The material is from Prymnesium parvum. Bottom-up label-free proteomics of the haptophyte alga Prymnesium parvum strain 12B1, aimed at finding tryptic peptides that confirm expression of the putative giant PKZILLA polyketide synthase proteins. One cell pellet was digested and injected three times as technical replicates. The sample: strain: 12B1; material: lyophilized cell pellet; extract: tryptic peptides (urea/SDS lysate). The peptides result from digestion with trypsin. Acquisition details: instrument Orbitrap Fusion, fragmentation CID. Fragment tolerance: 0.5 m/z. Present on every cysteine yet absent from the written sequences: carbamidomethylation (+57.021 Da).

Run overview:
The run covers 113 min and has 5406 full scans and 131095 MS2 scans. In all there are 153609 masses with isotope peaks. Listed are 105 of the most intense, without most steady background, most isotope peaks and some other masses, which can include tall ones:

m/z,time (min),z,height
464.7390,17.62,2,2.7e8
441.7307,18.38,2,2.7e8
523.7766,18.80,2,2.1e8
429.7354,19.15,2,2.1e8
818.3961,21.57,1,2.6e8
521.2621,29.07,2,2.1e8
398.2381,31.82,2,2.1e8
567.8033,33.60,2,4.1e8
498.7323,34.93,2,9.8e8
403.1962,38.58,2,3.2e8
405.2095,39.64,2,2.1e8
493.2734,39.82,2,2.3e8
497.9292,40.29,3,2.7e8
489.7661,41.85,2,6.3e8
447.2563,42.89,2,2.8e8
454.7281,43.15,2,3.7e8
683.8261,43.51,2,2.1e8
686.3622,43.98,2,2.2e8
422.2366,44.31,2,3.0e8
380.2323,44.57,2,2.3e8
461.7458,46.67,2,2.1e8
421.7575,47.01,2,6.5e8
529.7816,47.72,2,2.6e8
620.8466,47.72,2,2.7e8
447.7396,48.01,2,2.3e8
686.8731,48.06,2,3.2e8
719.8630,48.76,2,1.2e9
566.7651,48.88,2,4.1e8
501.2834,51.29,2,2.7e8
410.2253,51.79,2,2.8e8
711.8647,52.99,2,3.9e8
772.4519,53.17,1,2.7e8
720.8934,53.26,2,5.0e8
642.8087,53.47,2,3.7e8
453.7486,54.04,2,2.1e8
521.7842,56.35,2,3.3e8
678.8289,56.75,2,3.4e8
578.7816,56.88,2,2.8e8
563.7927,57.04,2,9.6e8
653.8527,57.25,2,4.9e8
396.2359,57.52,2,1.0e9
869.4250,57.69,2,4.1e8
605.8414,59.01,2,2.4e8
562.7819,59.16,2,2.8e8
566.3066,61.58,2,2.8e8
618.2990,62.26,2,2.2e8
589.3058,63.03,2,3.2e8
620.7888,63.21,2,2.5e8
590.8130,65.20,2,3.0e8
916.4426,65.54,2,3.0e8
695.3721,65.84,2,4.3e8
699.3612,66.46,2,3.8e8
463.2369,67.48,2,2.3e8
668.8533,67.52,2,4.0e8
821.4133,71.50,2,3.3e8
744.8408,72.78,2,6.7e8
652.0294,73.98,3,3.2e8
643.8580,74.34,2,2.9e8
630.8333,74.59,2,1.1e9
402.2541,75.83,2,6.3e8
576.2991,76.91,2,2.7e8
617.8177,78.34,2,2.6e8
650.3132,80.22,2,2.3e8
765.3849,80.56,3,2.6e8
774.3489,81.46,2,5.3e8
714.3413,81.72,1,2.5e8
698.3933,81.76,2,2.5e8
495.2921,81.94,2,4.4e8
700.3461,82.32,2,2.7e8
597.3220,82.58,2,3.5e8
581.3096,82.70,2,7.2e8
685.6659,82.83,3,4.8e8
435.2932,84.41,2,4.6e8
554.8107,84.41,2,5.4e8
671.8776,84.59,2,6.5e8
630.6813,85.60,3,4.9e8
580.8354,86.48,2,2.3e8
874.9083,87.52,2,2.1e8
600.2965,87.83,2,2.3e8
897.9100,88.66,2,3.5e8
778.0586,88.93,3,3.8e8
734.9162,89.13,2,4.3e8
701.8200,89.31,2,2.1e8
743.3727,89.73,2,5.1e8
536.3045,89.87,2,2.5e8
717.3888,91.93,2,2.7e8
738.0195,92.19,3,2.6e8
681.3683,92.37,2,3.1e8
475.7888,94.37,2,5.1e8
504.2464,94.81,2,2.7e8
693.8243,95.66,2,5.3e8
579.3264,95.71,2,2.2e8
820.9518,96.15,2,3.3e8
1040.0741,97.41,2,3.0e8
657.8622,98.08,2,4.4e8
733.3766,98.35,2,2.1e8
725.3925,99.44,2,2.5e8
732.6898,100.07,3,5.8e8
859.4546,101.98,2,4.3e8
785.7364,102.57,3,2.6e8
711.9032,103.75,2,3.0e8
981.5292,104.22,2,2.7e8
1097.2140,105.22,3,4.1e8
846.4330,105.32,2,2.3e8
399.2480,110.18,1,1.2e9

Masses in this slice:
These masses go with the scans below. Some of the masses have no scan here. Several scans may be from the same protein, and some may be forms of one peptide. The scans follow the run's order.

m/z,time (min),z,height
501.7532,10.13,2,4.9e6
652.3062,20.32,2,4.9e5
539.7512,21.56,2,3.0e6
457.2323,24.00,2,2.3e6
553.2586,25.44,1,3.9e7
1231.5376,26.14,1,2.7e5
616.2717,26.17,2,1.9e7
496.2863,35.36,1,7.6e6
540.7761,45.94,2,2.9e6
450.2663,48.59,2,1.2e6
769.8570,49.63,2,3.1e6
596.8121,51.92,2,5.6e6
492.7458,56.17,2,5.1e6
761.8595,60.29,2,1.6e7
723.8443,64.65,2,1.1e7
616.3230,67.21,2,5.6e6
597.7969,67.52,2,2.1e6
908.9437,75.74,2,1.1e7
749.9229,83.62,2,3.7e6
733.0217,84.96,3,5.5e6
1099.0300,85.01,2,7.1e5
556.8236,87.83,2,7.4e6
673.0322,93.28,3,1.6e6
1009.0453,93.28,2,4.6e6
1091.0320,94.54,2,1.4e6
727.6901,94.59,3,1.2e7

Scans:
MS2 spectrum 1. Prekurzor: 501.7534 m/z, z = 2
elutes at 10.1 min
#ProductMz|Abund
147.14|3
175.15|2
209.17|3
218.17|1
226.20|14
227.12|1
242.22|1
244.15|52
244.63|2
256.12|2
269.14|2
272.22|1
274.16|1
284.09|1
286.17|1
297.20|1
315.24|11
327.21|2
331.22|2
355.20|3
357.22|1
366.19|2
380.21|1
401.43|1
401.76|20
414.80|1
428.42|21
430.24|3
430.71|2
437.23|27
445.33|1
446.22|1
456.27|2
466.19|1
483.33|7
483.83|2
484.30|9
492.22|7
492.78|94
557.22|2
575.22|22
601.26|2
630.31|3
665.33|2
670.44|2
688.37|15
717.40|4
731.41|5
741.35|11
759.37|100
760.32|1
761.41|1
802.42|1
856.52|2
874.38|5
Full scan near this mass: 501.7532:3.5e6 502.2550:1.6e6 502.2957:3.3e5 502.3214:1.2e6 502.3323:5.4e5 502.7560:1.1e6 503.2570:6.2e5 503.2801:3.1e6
Rank 1: ERCEIAPK
Confidence: 0.99
Ion assignments: 147.14 y1 +K; 244.15 y2 +P; 315.24 y3 +A; 717.40 y6 +CEI; 437.23 y7++ +R; 575.22 b4; 688.37 b5 +I; 759.37 b6 +A; 226.20 y2-H2O; 269.14 b2-NH3; 557.22 b4-H2O; 670.44 b5-H2O; 741.35 b6-H2O; 731.41 a6; 428.42 y4 or y7-H2O++; 492.78 prec-H2O++; 760.32 b6 isotope

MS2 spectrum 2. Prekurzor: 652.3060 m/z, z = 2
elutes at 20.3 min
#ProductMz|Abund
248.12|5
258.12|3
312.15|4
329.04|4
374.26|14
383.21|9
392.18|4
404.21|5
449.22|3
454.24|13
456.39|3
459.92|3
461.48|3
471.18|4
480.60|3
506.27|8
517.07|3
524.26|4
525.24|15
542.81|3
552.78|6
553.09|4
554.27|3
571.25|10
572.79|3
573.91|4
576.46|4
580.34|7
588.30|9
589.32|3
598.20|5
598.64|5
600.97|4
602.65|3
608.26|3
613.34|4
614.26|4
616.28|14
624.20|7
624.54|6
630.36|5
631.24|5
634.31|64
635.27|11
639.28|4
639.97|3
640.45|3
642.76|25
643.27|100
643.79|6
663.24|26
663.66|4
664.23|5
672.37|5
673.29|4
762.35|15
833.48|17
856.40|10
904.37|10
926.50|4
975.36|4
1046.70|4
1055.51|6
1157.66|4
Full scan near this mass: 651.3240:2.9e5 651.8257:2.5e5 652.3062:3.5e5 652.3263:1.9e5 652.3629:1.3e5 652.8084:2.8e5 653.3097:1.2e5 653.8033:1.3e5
Rank 1: QEAAAAVSDGGAEK
Confidence: 0.99
Ion assignments: 404.21 y4; 663.24 y7 +SDG; 762.35 y8 +V; 833.48 y9 +A; 904.37 y10 +A; 975.36 y11 +A; 588.30 y13++ +EA; 471.18 b5; 312.15 b3-NH3; 383.21 b4-NH3; 454.24 b5-NH3; 524.26 b6-H2O; 525.24 b6-NH3; 624.20 b7-NH3; 613.34 a7; 643.27 prec-H2O++

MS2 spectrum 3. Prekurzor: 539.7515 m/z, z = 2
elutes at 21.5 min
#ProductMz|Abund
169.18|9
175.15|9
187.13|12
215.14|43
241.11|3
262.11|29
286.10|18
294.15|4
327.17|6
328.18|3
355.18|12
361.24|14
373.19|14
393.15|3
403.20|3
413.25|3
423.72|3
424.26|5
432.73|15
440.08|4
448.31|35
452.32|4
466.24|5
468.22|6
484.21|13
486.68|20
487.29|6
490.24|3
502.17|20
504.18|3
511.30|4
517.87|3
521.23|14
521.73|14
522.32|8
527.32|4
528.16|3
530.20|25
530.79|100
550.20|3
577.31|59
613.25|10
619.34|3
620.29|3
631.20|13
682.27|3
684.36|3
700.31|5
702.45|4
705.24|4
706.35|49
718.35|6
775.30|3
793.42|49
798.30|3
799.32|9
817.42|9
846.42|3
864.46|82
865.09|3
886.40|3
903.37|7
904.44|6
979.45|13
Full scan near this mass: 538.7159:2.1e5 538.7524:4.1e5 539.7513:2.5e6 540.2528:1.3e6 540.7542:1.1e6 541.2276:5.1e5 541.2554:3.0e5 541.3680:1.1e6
Rank 1: VDASEESVSR
Confidence: 0.99
Ion assignments: 175.15 y1 +R; 262.11 y2 +S; 361.24 y3 +V; 448.31 y4 +S; 577.31 y5 +E; 706.35 y6 +E; 793.42 y7 +S; 864.46 y8 +A; 432.73 y8++; 979.45 y9 +D; 490.24 y9++; 215.14 b2 +VD; 286.10 b3 +A; 373.19 b4 +S; 502.17 b5 +E; 631.20 b6 +E; 718.35 b7 +S; 817.42 b8 +V; 904.44 b9 +S; 775.30 y7-H2O; 846.42 y8-H2O; 355.18 b4-H2O; 484.21 b5-H2O; 613.25 b6-H2O; 700.31 b7-H2O; 799.32 b8-H2O; 886.40 b9-H2O; 187.13 a2; 530.79 prec-H2O++

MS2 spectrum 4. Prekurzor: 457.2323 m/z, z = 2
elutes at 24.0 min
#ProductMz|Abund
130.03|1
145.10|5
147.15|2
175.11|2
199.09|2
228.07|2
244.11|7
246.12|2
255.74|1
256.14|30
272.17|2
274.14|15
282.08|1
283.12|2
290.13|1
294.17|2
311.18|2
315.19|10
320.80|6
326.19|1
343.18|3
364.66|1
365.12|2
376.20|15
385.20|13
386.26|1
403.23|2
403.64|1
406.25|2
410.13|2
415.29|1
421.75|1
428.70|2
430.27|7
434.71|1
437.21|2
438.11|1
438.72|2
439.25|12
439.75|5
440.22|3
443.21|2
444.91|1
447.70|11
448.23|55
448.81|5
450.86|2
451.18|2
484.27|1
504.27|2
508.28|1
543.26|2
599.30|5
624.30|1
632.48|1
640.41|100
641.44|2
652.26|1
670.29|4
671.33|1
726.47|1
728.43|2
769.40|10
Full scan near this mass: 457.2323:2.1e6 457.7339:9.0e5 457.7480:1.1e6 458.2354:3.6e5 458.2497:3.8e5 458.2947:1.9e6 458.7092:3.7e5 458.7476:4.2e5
Rank 1: GSEPIDAPK
Confidence: 0.99
Ion assignments: 147.15 y1 +K; 244.11 y2 +P; 315.19 y3 +A; 430.27 y4 +D; 640.41 y6 +PI; 320.80 y6++; 769.40 y7 +E; 385.20 y7++; 145.10 b2 +GS; 274.14 b3 +E; 599.30 b6 +PID; 670.29 b7 +A; 376.20 y7-H2O++; 256.14 b3-H2O; 343.18 a4; 448.23 prec-H2O++; 641.44 y6 isotope; 671.33 b7 isotope

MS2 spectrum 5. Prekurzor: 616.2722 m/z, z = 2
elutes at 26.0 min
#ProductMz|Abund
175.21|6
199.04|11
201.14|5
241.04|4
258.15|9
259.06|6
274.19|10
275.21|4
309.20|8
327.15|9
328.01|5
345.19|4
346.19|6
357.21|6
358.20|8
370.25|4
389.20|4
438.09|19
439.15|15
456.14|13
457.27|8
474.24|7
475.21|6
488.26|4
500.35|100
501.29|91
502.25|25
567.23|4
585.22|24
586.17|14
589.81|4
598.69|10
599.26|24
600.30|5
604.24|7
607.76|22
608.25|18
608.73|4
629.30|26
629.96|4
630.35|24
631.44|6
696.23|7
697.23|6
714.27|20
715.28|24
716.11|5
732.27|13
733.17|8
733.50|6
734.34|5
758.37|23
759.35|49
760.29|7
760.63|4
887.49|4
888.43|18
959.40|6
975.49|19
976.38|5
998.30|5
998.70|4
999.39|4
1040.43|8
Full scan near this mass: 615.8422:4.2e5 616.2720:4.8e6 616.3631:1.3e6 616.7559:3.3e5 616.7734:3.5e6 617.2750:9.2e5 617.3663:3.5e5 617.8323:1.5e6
Rank 1: EGASEEEPEVR
Confidence: 0.99
Ion assignments: 175.21 y1 +R; 274.19 y2 +V; 500.35 y4 +PE; 629.30 y5 +E; 758.37 y6 +E; 887.49 y7 +E; 258.15 b3 +EGA; 345.19 b4 +S; 474.24 b5 +E; 732.27 b7 +EE; 327.15 b4-H2O; 456.14 b5-H2O; 585.22 b6-H2O; 714.27 b7-H2O; 608.25 prec-NH3++; 733.17 b7 isotope

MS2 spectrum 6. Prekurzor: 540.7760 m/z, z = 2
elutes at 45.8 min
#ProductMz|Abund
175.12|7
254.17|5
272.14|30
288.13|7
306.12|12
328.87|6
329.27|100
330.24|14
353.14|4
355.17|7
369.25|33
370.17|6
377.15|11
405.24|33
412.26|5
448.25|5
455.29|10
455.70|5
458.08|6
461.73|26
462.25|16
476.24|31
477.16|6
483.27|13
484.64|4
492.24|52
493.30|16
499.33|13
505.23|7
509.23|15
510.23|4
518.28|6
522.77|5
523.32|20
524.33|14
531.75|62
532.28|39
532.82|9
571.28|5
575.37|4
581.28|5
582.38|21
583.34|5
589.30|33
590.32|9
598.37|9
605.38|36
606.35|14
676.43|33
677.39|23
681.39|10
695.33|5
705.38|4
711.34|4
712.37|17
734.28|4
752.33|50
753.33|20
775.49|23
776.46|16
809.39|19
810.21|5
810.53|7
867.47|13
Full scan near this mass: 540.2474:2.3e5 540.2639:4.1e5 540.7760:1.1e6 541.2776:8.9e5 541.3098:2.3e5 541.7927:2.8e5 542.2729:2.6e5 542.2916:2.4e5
Rank 1: ASM(ox)VALYGPR
Confidence: 0.99
Ion assignments: 175.12 y1 +R; 272.14 y2 +P; 329.27 y3 +G; 492.24 y4 +Y; 605.38 y5 +L; 676.43 y6 +A; 775.49 y7 +V; 461.73 y8++ +M(ox); 306.12 b3 +ASM(ox); 405.24 b4 +V; 476.24 b5 +A; 589.30 b6 +L; 752.33 b7 +Y; 809.39 b8 +G; 254.17 y2-H2O; 288.13 b3-H2O; 571.28 b6-H2O; 734.28 b7-H2O; 377.15 a4; 448.25 a5; 531.75 prec-H2O++; 477.16 b5 isotope; 493.30 y4 isotope; 590.32 b6 isotope; 606.35 y5 isotope; 753.33 b7 isotope; 810.21 b8 isotope

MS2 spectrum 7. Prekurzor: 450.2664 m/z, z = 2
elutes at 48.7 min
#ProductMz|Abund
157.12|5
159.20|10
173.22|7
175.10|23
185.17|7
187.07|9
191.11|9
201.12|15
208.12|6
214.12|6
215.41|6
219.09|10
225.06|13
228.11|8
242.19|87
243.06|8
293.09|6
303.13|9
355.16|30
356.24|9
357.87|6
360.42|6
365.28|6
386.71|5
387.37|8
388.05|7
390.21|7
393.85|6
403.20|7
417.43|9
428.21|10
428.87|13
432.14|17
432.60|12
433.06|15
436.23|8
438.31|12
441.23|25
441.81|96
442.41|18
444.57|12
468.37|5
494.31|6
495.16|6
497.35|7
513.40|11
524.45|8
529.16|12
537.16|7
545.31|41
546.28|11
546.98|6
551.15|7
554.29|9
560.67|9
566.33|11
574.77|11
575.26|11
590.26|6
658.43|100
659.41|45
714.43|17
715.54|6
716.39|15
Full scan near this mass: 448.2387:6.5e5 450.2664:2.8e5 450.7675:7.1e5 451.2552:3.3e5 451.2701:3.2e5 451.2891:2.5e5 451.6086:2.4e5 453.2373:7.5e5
Rank 1: IQILEQR
Confidence: 0.70
Runners-up: IQILQER (prob. 0.15)
Ion assignments for the first candidate: 175.10 y1 +R; 303.13 y2 +Q; 432.14 y3 +E; 545.31 y4 +L; 658.43 y5 +I; 393.85 y6++ +Q; 242.19 b2 +IQ; 355.16 b3 +I; 468.37 b4 +L; 157.12 y1-H2O; 225.06 b2-NH3; 214.12 a2; 441.23 prec-H2O++; 356.24 b3 isotope; 546.28 y4 isotope; 659.41 y5 isotope

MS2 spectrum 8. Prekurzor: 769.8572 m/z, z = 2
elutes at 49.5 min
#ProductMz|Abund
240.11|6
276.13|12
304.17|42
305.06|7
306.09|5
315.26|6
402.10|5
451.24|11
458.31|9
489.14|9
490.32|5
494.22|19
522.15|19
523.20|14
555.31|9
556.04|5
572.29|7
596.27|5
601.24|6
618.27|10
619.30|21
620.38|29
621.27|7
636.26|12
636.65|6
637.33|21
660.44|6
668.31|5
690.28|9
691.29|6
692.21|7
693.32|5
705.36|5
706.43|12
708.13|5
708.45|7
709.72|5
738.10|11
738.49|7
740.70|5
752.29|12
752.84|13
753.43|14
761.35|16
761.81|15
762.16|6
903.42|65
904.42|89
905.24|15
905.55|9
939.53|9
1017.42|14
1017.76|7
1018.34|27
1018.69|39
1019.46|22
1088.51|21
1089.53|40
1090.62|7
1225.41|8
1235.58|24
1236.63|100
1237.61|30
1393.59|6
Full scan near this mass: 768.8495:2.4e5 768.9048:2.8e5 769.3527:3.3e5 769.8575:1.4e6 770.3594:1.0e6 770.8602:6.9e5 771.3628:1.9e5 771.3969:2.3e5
Rank 1: M(ox)GVFANPTSESSPAK
Confidence: 0.99
Ion assignments: 315.26 y3 +PAK; 402.10 y4 +S; 489.14 y5 +S; 903.42 y9; 1017.42 y10 +N; 1088.51 y11 +A; 1235.58 y12 +F; 304.17 b3 +M(ox)GV; 451.24 b4 +F; 522.15 b5 +A; 636.26 b6 +N; 601.24 y6-NH3; 619.30 b6-NH3; 904.42 b9-NH3; 276.13 a3; 494.22 a5; 618.27 y6 or b6-H2O; 761.81 prec-NH3++; 905.24 b9-NH3 isotope

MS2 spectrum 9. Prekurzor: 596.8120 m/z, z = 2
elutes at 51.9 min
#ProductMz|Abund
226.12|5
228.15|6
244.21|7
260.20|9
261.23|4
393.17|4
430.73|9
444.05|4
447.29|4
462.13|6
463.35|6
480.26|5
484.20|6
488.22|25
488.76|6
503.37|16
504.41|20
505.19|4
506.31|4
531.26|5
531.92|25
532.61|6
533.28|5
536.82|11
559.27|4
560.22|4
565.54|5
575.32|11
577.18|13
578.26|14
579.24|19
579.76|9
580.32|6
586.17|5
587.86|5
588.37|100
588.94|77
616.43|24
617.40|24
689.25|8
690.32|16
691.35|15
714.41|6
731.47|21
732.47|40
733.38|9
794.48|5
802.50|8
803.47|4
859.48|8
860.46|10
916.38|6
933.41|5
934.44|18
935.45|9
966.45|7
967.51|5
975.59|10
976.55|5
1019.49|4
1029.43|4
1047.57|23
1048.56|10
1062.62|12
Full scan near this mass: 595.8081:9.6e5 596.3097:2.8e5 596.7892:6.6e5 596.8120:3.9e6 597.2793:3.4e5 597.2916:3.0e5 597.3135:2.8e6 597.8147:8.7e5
Rank 1: MSDKDLGSVIK
Confidence: 0.99
Ion assignments: 260.20 y2 +IK; 503.37 y5 +GSV; 616.43 y6 +L; 731.47 y7 +D; 859.48 y8 +K; 531.26 y10++ +SD; 462.13 b4; 577.18 b5 +D; 690.32 b6 +L; 933.41 b9 +GSV; 714.41 y7-NH3; 559.27 b5-H2O; 916.38 b9-NH3; 1029.43 b10-NH3; 587.86 prec-H2O++

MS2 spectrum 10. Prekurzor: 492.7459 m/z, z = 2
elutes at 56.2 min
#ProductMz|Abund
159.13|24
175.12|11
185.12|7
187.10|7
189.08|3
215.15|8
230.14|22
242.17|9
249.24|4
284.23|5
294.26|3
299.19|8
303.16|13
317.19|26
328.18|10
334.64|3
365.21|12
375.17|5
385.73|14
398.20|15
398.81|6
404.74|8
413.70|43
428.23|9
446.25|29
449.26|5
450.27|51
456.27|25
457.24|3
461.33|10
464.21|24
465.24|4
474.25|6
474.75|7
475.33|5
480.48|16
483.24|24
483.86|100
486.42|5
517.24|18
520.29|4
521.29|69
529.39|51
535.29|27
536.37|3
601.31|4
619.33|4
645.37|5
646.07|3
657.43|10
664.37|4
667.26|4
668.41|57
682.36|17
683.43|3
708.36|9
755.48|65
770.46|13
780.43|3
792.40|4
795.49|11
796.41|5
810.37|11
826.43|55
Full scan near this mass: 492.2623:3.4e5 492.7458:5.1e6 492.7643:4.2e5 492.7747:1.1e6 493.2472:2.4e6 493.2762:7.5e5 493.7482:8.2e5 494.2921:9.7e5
Rank 1: SAASFAFQR
Confidence: 0.99
Ion assignments: 175.12 y1 +R; 303.16 y2 +Q; 450.27 y3 +F; 521.29 y4 +A; 668.41 y5 +F; 755.48 y6 +S; 826.43 y7 +A; 413.70 y7++; 449.26 y8++ +A; 159.13 b2 +SA; 230.14 b3 +A; 317.19 b4 +S; 464.21 b5 +F; 535.29 b6 +A; 682.36 b7 +F; 810.37 b8 +Q; 299.19 b4-H2O; 446.25 b5-H2O; 517.24 b6-H2O; 664.37 b7-H2O; 792.40 b8-H2O; 483.86 prec-H2O++; 465.24 b5 isotope; 536.37 b6 isotope; 683.43 b7 isotope

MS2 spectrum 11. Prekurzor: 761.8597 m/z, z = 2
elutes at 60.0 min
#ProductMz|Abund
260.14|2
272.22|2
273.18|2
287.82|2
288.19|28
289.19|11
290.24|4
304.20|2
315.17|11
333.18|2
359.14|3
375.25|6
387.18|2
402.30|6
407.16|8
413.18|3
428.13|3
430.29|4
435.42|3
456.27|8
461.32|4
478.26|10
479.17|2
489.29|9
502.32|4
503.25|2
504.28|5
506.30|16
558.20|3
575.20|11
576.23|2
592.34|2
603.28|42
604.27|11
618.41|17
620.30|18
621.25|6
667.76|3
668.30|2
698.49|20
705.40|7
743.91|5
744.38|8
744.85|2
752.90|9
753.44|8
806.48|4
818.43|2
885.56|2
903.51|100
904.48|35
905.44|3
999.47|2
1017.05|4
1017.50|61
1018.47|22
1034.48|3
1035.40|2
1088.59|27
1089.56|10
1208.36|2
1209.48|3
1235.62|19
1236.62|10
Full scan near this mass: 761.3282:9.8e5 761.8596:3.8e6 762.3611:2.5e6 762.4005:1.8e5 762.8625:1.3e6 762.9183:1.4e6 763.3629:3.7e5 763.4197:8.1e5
Against scan 8, the neutral mass is about 16.00 Da lighter. The peaks in common include that scan's y3, y4, y5, y9, y10, y11 and y12. Moved by the same mass: that scan's b3 to 288.19, b5 to 506.30, b6 to 620.30.
Rank 1: MGVFANPTSESSPAK
Confidence: 0.99
Ion assignments: 315.17 y3 +PAK; 402.30 y4 +S; 489.29 y5 +S; 618.41 y6 +E; 705.40 y7 +S; 806.48 y8 +T; 903.51 y9 +P; 1017.50 y10 +N; 1088.59 y11 +A; 1235.62 y12 +F; 288.19 b3 +MGV; 506.30 b5 +FA; 620.30 b6 +N; 818.43 b8 +PT; 905.44 b9 +S; 1034.48 b10 +E; 885.56 y9-H2O; 999.47 y10-H2O; 603.28 b6-NH3; 260.14 a3; 407.16 a4; 478.26 a5; 592.34 a6; 752.90 prec-H2O++; 604.27 b6-NH3 isotope; 621.25 b6 isotope; 904.48 y9 isotope; 1018.47 y10 isotope; 1035.40 b10 isotope; 1089.56 y11 isotope; 1236.62 y12 isotope

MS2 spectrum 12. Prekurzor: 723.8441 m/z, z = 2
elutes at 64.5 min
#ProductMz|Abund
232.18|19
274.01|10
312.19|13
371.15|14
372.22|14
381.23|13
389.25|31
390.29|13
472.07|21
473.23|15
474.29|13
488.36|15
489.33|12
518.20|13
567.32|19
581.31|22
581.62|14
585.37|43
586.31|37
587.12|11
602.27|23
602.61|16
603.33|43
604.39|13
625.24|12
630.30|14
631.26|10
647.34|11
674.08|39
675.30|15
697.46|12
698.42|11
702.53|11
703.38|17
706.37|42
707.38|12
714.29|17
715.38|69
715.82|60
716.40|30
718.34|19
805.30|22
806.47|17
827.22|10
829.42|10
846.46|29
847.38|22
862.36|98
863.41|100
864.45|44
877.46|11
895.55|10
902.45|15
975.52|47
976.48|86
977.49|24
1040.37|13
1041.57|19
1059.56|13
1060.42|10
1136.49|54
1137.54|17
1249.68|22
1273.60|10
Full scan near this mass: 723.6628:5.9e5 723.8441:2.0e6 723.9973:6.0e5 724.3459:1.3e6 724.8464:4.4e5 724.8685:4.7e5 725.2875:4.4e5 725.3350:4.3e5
Rank 1: TPLCIGSAEEVDR
Confidence: 0.99
Ion assignments: 389.25 y3 +VDR; 518.20 y4 +E; 647.34 y5 +E; 718.34 y6 +A; 805.30 y7 +S; 862.36 y8 +G; 975.52 y9 +I; 488.36 y9++; 312.19 b3 +TPL; 472.07 b4 +C; 585.37 b5 +I; 371.15 y3-H2O; 372.22 y3-NH3; 630.30 y5-NH3; 567.32 b5-H2O; 1040.37 b10-H2O; 715.82 prec-NH3++

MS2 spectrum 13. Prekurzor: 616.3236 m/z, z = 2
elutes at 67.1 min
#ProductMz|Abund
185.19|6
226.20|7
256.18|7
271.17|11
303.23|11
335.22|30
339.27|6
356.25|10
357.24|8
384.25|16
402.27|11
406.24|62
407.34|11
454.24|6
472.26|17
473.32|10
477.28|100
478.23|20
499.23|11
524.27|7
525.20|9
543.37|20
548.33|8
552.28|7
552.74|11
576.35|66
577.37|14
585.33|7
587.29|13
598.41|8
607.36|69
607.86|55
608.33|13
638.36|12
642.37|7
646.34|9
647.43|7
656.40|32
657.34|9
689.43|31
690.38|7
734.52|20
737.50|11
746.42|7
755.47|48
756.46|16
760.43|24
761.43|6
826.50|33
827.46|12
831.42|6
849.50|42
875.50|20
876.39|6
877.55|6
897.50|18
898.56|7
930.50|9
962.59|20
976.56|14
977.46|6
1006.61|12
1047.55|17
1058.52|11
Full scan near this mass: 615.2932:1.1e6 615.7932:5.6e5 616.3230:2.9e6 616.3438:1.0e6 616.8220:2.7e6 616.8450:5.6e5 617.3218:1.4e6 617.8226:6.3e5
Rank 1: LAATDALVAACR
Confidence: 0.99
Ion assignments: 335.22 y2 +CR; 406.24 y3 +A; 477.28 y4 +A; 576.35 y5 +V; 689.43 y6 +L; 760.43 y7 +A; 875.50 y8 +D; 976.56 y9 +T; 1047.55 y10 +A; 524.27 y10++; 185.19 b2 +LA; 256.18 b3 +A; 357.24 b4 +T; 472.26 b5 +D; 543.37 b6 +A; 656.40 b7 +L; 755.47 b8 +V; 826.50 b9 +A; 897.50 b10 +A; 339.27 b4-H2O; 454.24 b5-H2O; 638.36 b7-H2O; 737.50 b8-H2O; 607.36 prec-H2O++; 407.34 y3 isotope; 478.23 y4 isotope; 577.37 y5 isotope; 657.34 b7 isotope; 690.38 y6 isotope; 756.46 b8 isotope; 761.43 y7 isotope; 827.46 b9 isotope; 876.39 y8 isotope; 898.56 b10 isotope; 977.46 y9 isotope

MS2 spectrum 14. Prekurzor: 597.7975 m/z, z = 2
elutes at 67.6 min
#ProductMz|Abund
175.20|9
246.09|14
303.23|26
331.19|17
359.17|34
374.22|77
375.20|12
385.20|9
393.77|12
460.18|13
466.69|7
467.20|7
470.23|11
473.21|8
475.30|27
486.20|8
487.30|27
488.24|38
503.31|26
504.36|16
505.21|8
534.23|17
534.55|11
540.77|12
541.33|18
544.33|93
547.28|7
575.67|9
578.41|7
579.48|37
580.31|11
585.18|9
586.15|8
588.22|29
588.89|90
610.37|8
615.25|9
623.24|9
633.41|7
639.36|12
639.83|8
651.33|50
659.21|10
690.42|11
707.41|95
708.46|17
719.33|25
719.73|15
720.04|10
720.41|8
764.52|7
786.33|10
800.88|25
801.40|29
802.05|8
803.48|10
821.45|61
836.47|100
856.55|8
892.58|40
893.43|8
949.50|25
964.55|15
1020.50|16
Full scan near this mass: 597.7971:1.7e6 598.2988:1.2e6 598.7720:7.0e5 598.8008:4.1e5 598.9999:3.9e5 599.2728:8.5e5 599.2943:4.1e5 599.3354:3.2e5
Rank 1: GGMIEYGLAQR
Confidence: 0.99
Ion assignments: 175.20 y1 +R; 303.23 y2 +Q; 374.22 y3 +A; 487.30 y4 +L; 544.33 y5 +G; 707.41 y6 +Y; 836.47 y7 +E; 949.50 y8 +I; 475.30 y8++; 540.77 y9++ +M; 246.09 b3 +GGM; 359.17 b4 +I; 488.24 b5 +E; 651.33 b6 +Y; 821.45 b8 +GL; 892.58 b9 +A; 1020.50 b10 +Q; 470.23 b5-H2O; 633.41 b6-H2O; 803.48 b8-H2O; 331.19 a4; 588.89 prec-H2O++; 375.20 y3 isotope; 708.46 y6 isotope; 893.43 b9 isotope

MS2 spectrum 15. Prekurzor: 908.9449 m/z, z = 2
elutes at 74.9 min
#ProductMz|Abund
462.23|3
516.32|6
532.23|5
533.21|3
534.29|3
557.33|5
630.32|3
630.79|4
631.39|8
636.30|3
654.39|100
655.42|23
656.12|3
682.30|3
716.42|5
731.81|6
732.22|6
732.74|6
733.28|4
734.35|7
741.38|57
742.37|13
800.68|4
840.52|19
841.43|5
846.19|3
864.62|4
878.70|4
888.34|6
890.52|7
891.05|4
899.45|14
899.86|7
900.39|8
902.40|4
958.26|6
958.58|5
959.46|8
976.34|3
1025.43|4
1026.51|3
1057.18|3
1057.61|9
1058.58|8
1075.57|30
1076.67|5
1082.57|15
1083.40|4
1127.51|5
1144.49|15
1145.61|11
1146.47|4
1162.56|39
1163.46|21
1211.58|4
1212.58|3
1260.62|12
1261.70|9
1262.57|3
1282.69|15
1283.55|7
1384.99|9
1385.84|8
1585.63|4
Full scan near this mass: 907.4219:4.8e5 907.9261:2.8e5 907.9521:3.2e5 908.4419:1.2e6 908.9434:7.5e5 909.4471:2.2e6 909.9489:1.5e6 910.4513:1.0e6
Rank 1: unassigned

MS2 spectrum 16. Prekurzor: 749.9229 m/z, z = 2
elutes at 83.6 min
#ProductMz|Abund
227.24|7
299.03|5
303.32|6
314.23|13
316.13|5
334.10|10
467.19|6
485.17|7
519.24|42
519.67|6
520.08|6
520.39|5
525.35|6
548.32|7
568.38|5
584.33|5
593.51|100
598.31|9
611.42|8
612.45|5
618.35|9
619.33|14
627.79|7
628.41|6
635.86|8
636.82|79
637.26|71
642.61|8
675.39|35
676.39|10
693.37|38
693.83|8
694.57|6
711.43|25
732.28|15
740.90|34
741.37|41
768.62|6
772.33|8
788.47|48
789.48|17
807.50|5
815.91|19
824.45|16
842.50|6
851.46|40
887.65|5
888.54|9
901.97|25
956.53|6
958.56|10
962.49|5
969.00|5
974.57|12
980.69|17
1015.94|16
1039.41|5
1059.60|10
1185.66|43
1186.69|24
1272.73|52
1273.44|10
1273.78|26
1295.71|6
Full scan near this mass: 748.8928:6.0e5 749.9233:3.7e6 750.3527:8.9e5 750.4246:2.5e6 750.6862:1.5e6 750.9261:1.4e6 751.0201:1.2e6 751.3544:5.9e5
Rank 1: LISPNSVIGVSEVGK
Confidence: 0.99
Ion assignments: 303.32 y3 +VGK; 519.24 y5 +SE; 618.35 y6 +V; 675.39 y7 +G; 788.47 y8 +I; 887.65 y9 +V; 974.57 y10 +S; 1185.66 y12 +PN; 593.51 y12++; 1272.73 y13 +S; 636.82 y13++; 227.24 b2 +LI; 314.23 b3 +S; 525.35 b5 +PN; 711.43 b7 +SV; 824.45 b8 +I; 980.69 b10 +GV; 1295.71 b13 +SEV; 956.53 y10-H2O; 807.50 b8-NH3; 962.49 b10-H2O; 584.33 a6; 693.37 y14++ or b7-H2O; 741.37 prec-H2O++; 676.39 y7 isotope; 789.48 y8 isotope; 1186.69 y12 isotope

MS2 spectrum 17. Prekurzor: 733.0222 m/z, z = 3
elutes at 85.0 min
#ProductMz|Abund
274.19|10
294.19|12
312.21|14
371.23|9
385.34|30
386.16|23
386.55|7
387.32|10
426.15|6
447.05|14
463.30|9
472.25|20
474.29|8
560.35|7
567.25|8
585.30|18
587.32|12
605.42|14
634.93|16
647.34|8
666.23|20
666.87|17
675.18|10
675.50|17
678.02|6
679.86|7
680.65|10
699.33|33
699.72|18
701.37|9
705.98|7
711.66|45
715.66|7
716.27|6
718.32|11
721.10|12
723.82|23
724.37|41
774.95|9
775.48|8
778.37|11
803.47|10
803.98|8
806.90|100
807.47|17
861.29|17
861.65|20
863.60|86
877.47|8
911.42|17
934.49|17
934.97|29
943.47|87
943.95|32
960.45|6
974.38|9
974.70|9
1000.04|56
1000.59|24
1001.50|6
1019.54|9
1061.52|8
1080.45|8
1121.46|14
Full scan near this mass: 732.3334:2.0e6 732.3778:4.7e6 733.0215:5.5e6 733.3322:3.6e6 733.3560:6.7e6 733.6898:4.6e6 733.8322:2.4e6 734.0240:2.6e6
Against scan 12, this peptide measures about 750.37 Da heavier. Recurring here: that scan's b3, b4 and b5. Moved by the same mass, divided by the ion's charge: that scan's y9++ to 863.60 (y15++ here).
Rank 1: TPLCIGSAEEVDRFNTM(ox)LK
Confidence: 0.99
Ion assignments: 385.34 y6++; 463.30 y7++ +R; 634.93 y10++ +EVD; 699.33 y11++ +E; 778.37 y13++ +SA; 806.90 y14++ +G; 863.60 y15++ +I; 943.47 y16++ +C; 1000.04 y17++ +L; 312.21 b3 +TPL; 472.25 b4 +C; 585.30 b5 +I; 294.19 b3-H2O; 567.25 b5-H2O; 911.42 b9-H2O; 705.98 b13-H2O++; 960.45 b17-H2O++; 701.37 a7

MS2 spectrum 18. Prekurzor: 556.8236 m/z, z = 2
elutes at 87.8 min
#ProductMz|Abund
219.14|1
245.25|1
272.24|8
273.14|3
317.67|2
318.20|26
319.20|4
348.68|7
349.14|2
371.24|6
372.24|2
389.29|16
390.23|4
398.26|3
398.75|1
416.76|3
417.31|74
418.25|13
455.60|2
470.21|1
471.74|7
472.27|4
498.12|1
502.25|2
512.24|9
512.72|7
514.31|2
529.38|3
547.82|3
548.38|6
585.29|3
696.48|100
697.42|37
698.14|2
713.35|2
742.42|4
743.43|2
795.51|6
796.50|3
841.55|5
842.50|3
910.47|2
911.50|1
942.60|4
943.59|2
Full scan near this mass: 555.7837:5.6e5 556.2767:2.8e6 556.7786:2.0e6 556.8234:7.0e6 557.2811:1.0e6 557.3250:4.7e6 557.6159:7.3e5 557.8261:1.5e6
Rank 1: GLFVPEVVPR
Confidence: 0.99
Ion assignments: 272.24 y2 +PR; 371.24 y3 +V; 696.48 y6 +PEV; 795.51 y7 +V; 398.26 y7++; 942.60 y8 +F; 318.20 b3 +GLF; 417.31 b4 +V; 514.31 b5 +P; 742.42 b7 +EV; 841.55 b8 +V; 389.29 a4; 372.24 y3 isotope; 418.25 b4 isotope; 697.42 y6 isotope; 743.43 b7 isotope; 796.50 y7 isotope; 842.50 b8 isotope; 943.59 y8 isotope

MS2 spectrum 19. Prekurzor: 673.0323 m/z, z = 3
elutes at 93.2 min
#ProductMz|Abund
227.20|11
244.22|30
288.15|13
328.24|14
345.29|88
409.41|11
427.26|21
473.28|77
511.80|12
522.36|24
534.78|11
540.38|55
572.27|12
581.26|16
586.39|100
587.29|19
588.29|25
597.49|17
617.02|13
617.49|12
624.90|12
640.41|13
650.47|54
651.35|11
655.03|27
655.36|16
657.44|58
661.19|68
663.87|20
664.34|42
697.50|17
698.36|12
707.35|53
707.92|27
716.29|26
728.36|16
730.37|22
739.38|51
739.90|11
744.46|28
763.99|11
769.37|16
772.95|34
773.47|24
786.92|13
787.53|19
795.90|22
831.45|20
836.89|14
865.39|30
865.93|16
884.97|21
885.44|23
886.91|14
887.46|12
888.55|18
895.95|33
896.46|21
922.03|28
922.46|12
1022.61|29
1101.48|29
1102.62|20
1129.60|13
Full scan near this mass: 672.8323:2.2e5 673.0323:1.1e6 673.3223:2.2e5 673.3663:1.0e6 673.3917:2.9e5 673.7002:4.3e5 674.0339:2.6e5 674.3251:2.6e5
Rank 1: LITVLGATSGDTGSSAIQGLR
Confidence: 0.99
Ion assignments: 288.15 y2 +LR; 345.29 y3 +G; 473.28 y4 +Q; 586.39 y5 +I; 657.44 y6 +A; 744.46 y7 +S; 831.45 y8 +S; 888.55 y9 +G; 581.26 y12++ +GDT; 624.90 y13++ +S; 739.38 y16++ +GAT; 795.90 y17++ +L; 895.95 y19++ +TV; 227.20 b2 +LI; 328.24 b3 +T; 427.26 b4 +V; 540.38 b5 +L; 597.49 b6 +G; 1129.60 b12; 716.29 b16++; 772.95 b17++ +I; 865.39 b19++ +QG; 922.03 b20++ +L; 522.36 b5-H2O; 650.47 b7-H2O; 707.35 b16-H2O++; 763.99 b17-H2O++; 640.41 y6-NH3 or a7; 587.29 y5 isotope; 651.35 b7-H2O isotope

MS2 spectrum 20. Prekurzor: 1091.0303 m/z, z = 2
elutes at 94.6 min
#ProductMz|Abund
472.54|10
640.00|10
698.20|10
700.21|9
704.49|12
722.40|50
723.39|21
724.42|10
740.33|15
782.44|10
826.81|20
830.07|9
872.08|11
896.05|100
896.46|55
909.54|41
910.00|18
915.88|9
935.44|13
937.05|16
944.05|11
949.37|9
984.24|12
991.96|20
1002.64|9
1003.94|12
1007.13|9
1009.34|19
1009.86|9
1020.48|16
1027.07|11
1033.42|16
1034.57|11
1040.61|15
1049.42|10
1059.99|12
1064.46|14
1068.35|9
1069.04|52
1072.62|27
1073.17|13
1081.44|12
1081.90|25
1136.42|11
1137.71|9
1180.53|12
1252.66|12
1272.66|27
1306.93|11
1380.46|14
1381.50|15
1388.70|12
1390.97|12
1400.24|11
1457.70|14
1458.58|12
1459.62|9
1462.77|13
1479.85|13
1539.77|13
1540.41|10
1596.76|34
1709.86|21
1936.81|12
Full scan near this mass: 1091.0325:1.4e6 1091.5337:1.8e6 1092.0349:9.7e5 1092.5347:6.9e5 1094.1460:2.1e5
Relative to scan 12, this peptide measures about 734.37 Da heavier. Moved by the same mass: that scan's y4 to 1252.66 (y10 here), y7 to 1539.77 (y13 here), y8 to 1596.76 (y14 here), y9 to 1709.86 (y15 here).
Rank 1: TPLCIGSAEEVDRFNTMLK
Confidence: 0.99
Ion assignments: 909.54 y7; 1252.66 y10 +EVD; 1539.77 y13 +SAE; 1596.76 y14 +G; 1709.86 y15 +I; 935.44 y16++ +C; 991.96 y17++ +L; 1272.66 b12; 896.05 b16++; 782.44 b8-H2O; 1040.61 y18++ or b10-H2O; 1081.90 prec-H2O++

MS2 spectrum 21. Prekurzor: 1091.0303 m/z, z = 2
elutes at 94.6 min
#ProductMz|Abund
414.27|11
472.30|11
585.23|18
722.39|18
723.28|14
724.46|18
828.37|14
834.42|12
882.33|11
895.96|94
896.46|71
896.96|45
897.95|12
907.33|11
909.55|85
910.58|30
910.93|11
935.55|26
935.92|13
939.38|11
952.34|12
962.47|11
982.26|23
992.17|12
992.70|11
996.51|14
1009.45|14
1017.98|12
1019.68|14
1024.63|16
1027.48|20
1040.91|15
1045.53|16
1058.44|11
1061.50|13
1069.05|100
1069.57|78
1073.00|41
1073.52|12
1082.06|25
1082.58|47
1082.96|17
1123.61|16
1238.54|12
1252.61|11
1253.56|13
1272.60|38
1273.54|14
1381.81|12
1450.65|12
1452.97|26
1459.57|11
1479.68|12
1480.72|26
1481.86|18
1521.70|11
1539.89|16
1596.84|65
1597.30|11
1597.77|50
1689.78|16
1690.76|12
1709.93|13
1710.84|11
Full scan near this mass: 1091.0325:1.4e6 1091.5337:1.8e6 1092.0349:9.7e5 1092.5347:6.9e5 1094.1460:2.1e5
Same precursor as scan 20 and at about the same time. Recurring here: scan 20's b16++, y7, y10, y13, y14, y15, y16++ and y17++.
Rank 1: TPLCIGSAEEVDRFNTMLK
Confidence: 0.99
Ion assignments: 909.55 y7; 1024.63 y8 +D; 1123.61 y9 +V; 1252.61 y10 +E; 1381.81 y11 +E; 1539.89 y13 +SA; 1596.84 y14 +G; 1709.93 y15 +I; 935.55 y16++ +C; 992.17 y17++ +L; 472.30 b4; 585.23 b5 +I; 1058.44 b10; 1272.60 b12 +VD; 1689.78 b15 +RFN; 895.96 b16++ +T; 1017.98 b18++ +ML; 1082.06 prec-H2O++; 910.58 y7 isotope; 1273.54 b12 isotope; 1690.76 b15 isotope; 1710.84 y15 isotope

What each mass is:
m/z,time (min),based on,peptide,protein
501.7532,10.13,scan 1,ERCEIAPK,SBP
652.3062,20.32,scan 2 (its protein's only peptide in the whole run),QEAAAAVSDGGAEK,Uncharacterized protein (A0AB34ITU3) (rests on one peptide)
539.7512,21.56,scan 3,VDASEESVSR,Vesicle-fusing ATPase (A0AB34JP80)
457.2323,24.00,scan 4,GSEPIDAPK,Vesicle-fusing ATPase (A0AB34JP80)
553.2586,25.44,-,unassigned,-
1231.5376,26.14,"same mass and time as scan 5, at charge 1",EGASEEEPEVR,SBP
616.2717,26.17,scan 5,EGASEEEPEVR,SBP
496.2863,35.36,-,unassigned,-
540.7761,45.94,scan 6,ASM(ox)VALYGPR,SBP
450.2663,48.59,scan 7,IQILEQR (uncertain),-
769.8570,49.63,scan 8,M(ox)GVFANPTSESSPAK,SBP
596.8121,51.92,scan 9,MSDKDLGSVIK,SBP
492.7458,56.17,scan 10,SAASFAFQR,Vesicle-fusing ATPase (A0AB34JP80)
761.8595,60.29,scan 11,MGVFANPTSESSPAK,SBP
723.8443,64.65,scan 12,TPLCIGSAEEVDR,SBP
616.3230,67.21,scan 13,LAATDALVAACR,threonine synthase (A0AB34JC00)
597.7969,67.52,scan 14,GGMIEYGLAQR,Vesicle-fusing ATPase (A0AB34JP80)
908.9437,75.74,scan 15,unassigned,-
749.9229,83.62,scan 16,LISPNSVIGVSEVGK,Vesicle-fusing ATPase (A0AB34JP80)
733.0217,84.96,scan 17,TPLCIGSAEEVDRFNTM(ox)LK,SBP
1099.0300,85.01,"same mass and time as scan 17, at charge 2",TPLCIGSAEEVDRFNTM(ox)LK,SBP
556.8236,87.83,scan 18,GLFVPEVVPR,threonine synthase (A0AB34JC00)
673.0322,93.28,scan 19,LITVLGATSGDTGSSAIQGLR,threonine synthase (A0AB34JC00)
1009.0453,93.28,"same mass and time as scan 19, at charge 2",LITVLGATSGDTGSSAIQGLR,threonine synthase (A0AB34JC00)
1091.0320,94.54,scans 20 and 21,TPLCIGSAEEVDRFNTMLK,SBP
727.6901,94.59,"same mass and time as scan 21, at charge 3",TPLCIGSAEEVDRFNTMLK,SBP

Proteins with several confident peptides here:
- Scans 1, 5, 6, 8, 9, 11, 12, 17, 20 and 21: 7 peptides of fructose-bisphosphatase (SBP, A3QSR9). These scans cover residues 65-75, 130-140, 190-199, 228-235, 285-299 and 341-359 of its 361 residues.
- Scans 3, 4, 10, 14 and 16: 5 peptides of Vesicle-fusing ATPase (AB1Y20_018305, A0AB34JP80). These scans cover residues 108-116, 157-166, 437-445, 493-503 and 555-569 of its 725 residues.
- Scans 13, 18 and 19: 3 peptides of threonine synthase (AB1Y20_002881, A0AB34JC00). These scans cover residues 79-88, 186-206 and 405-416 of its 533 residues.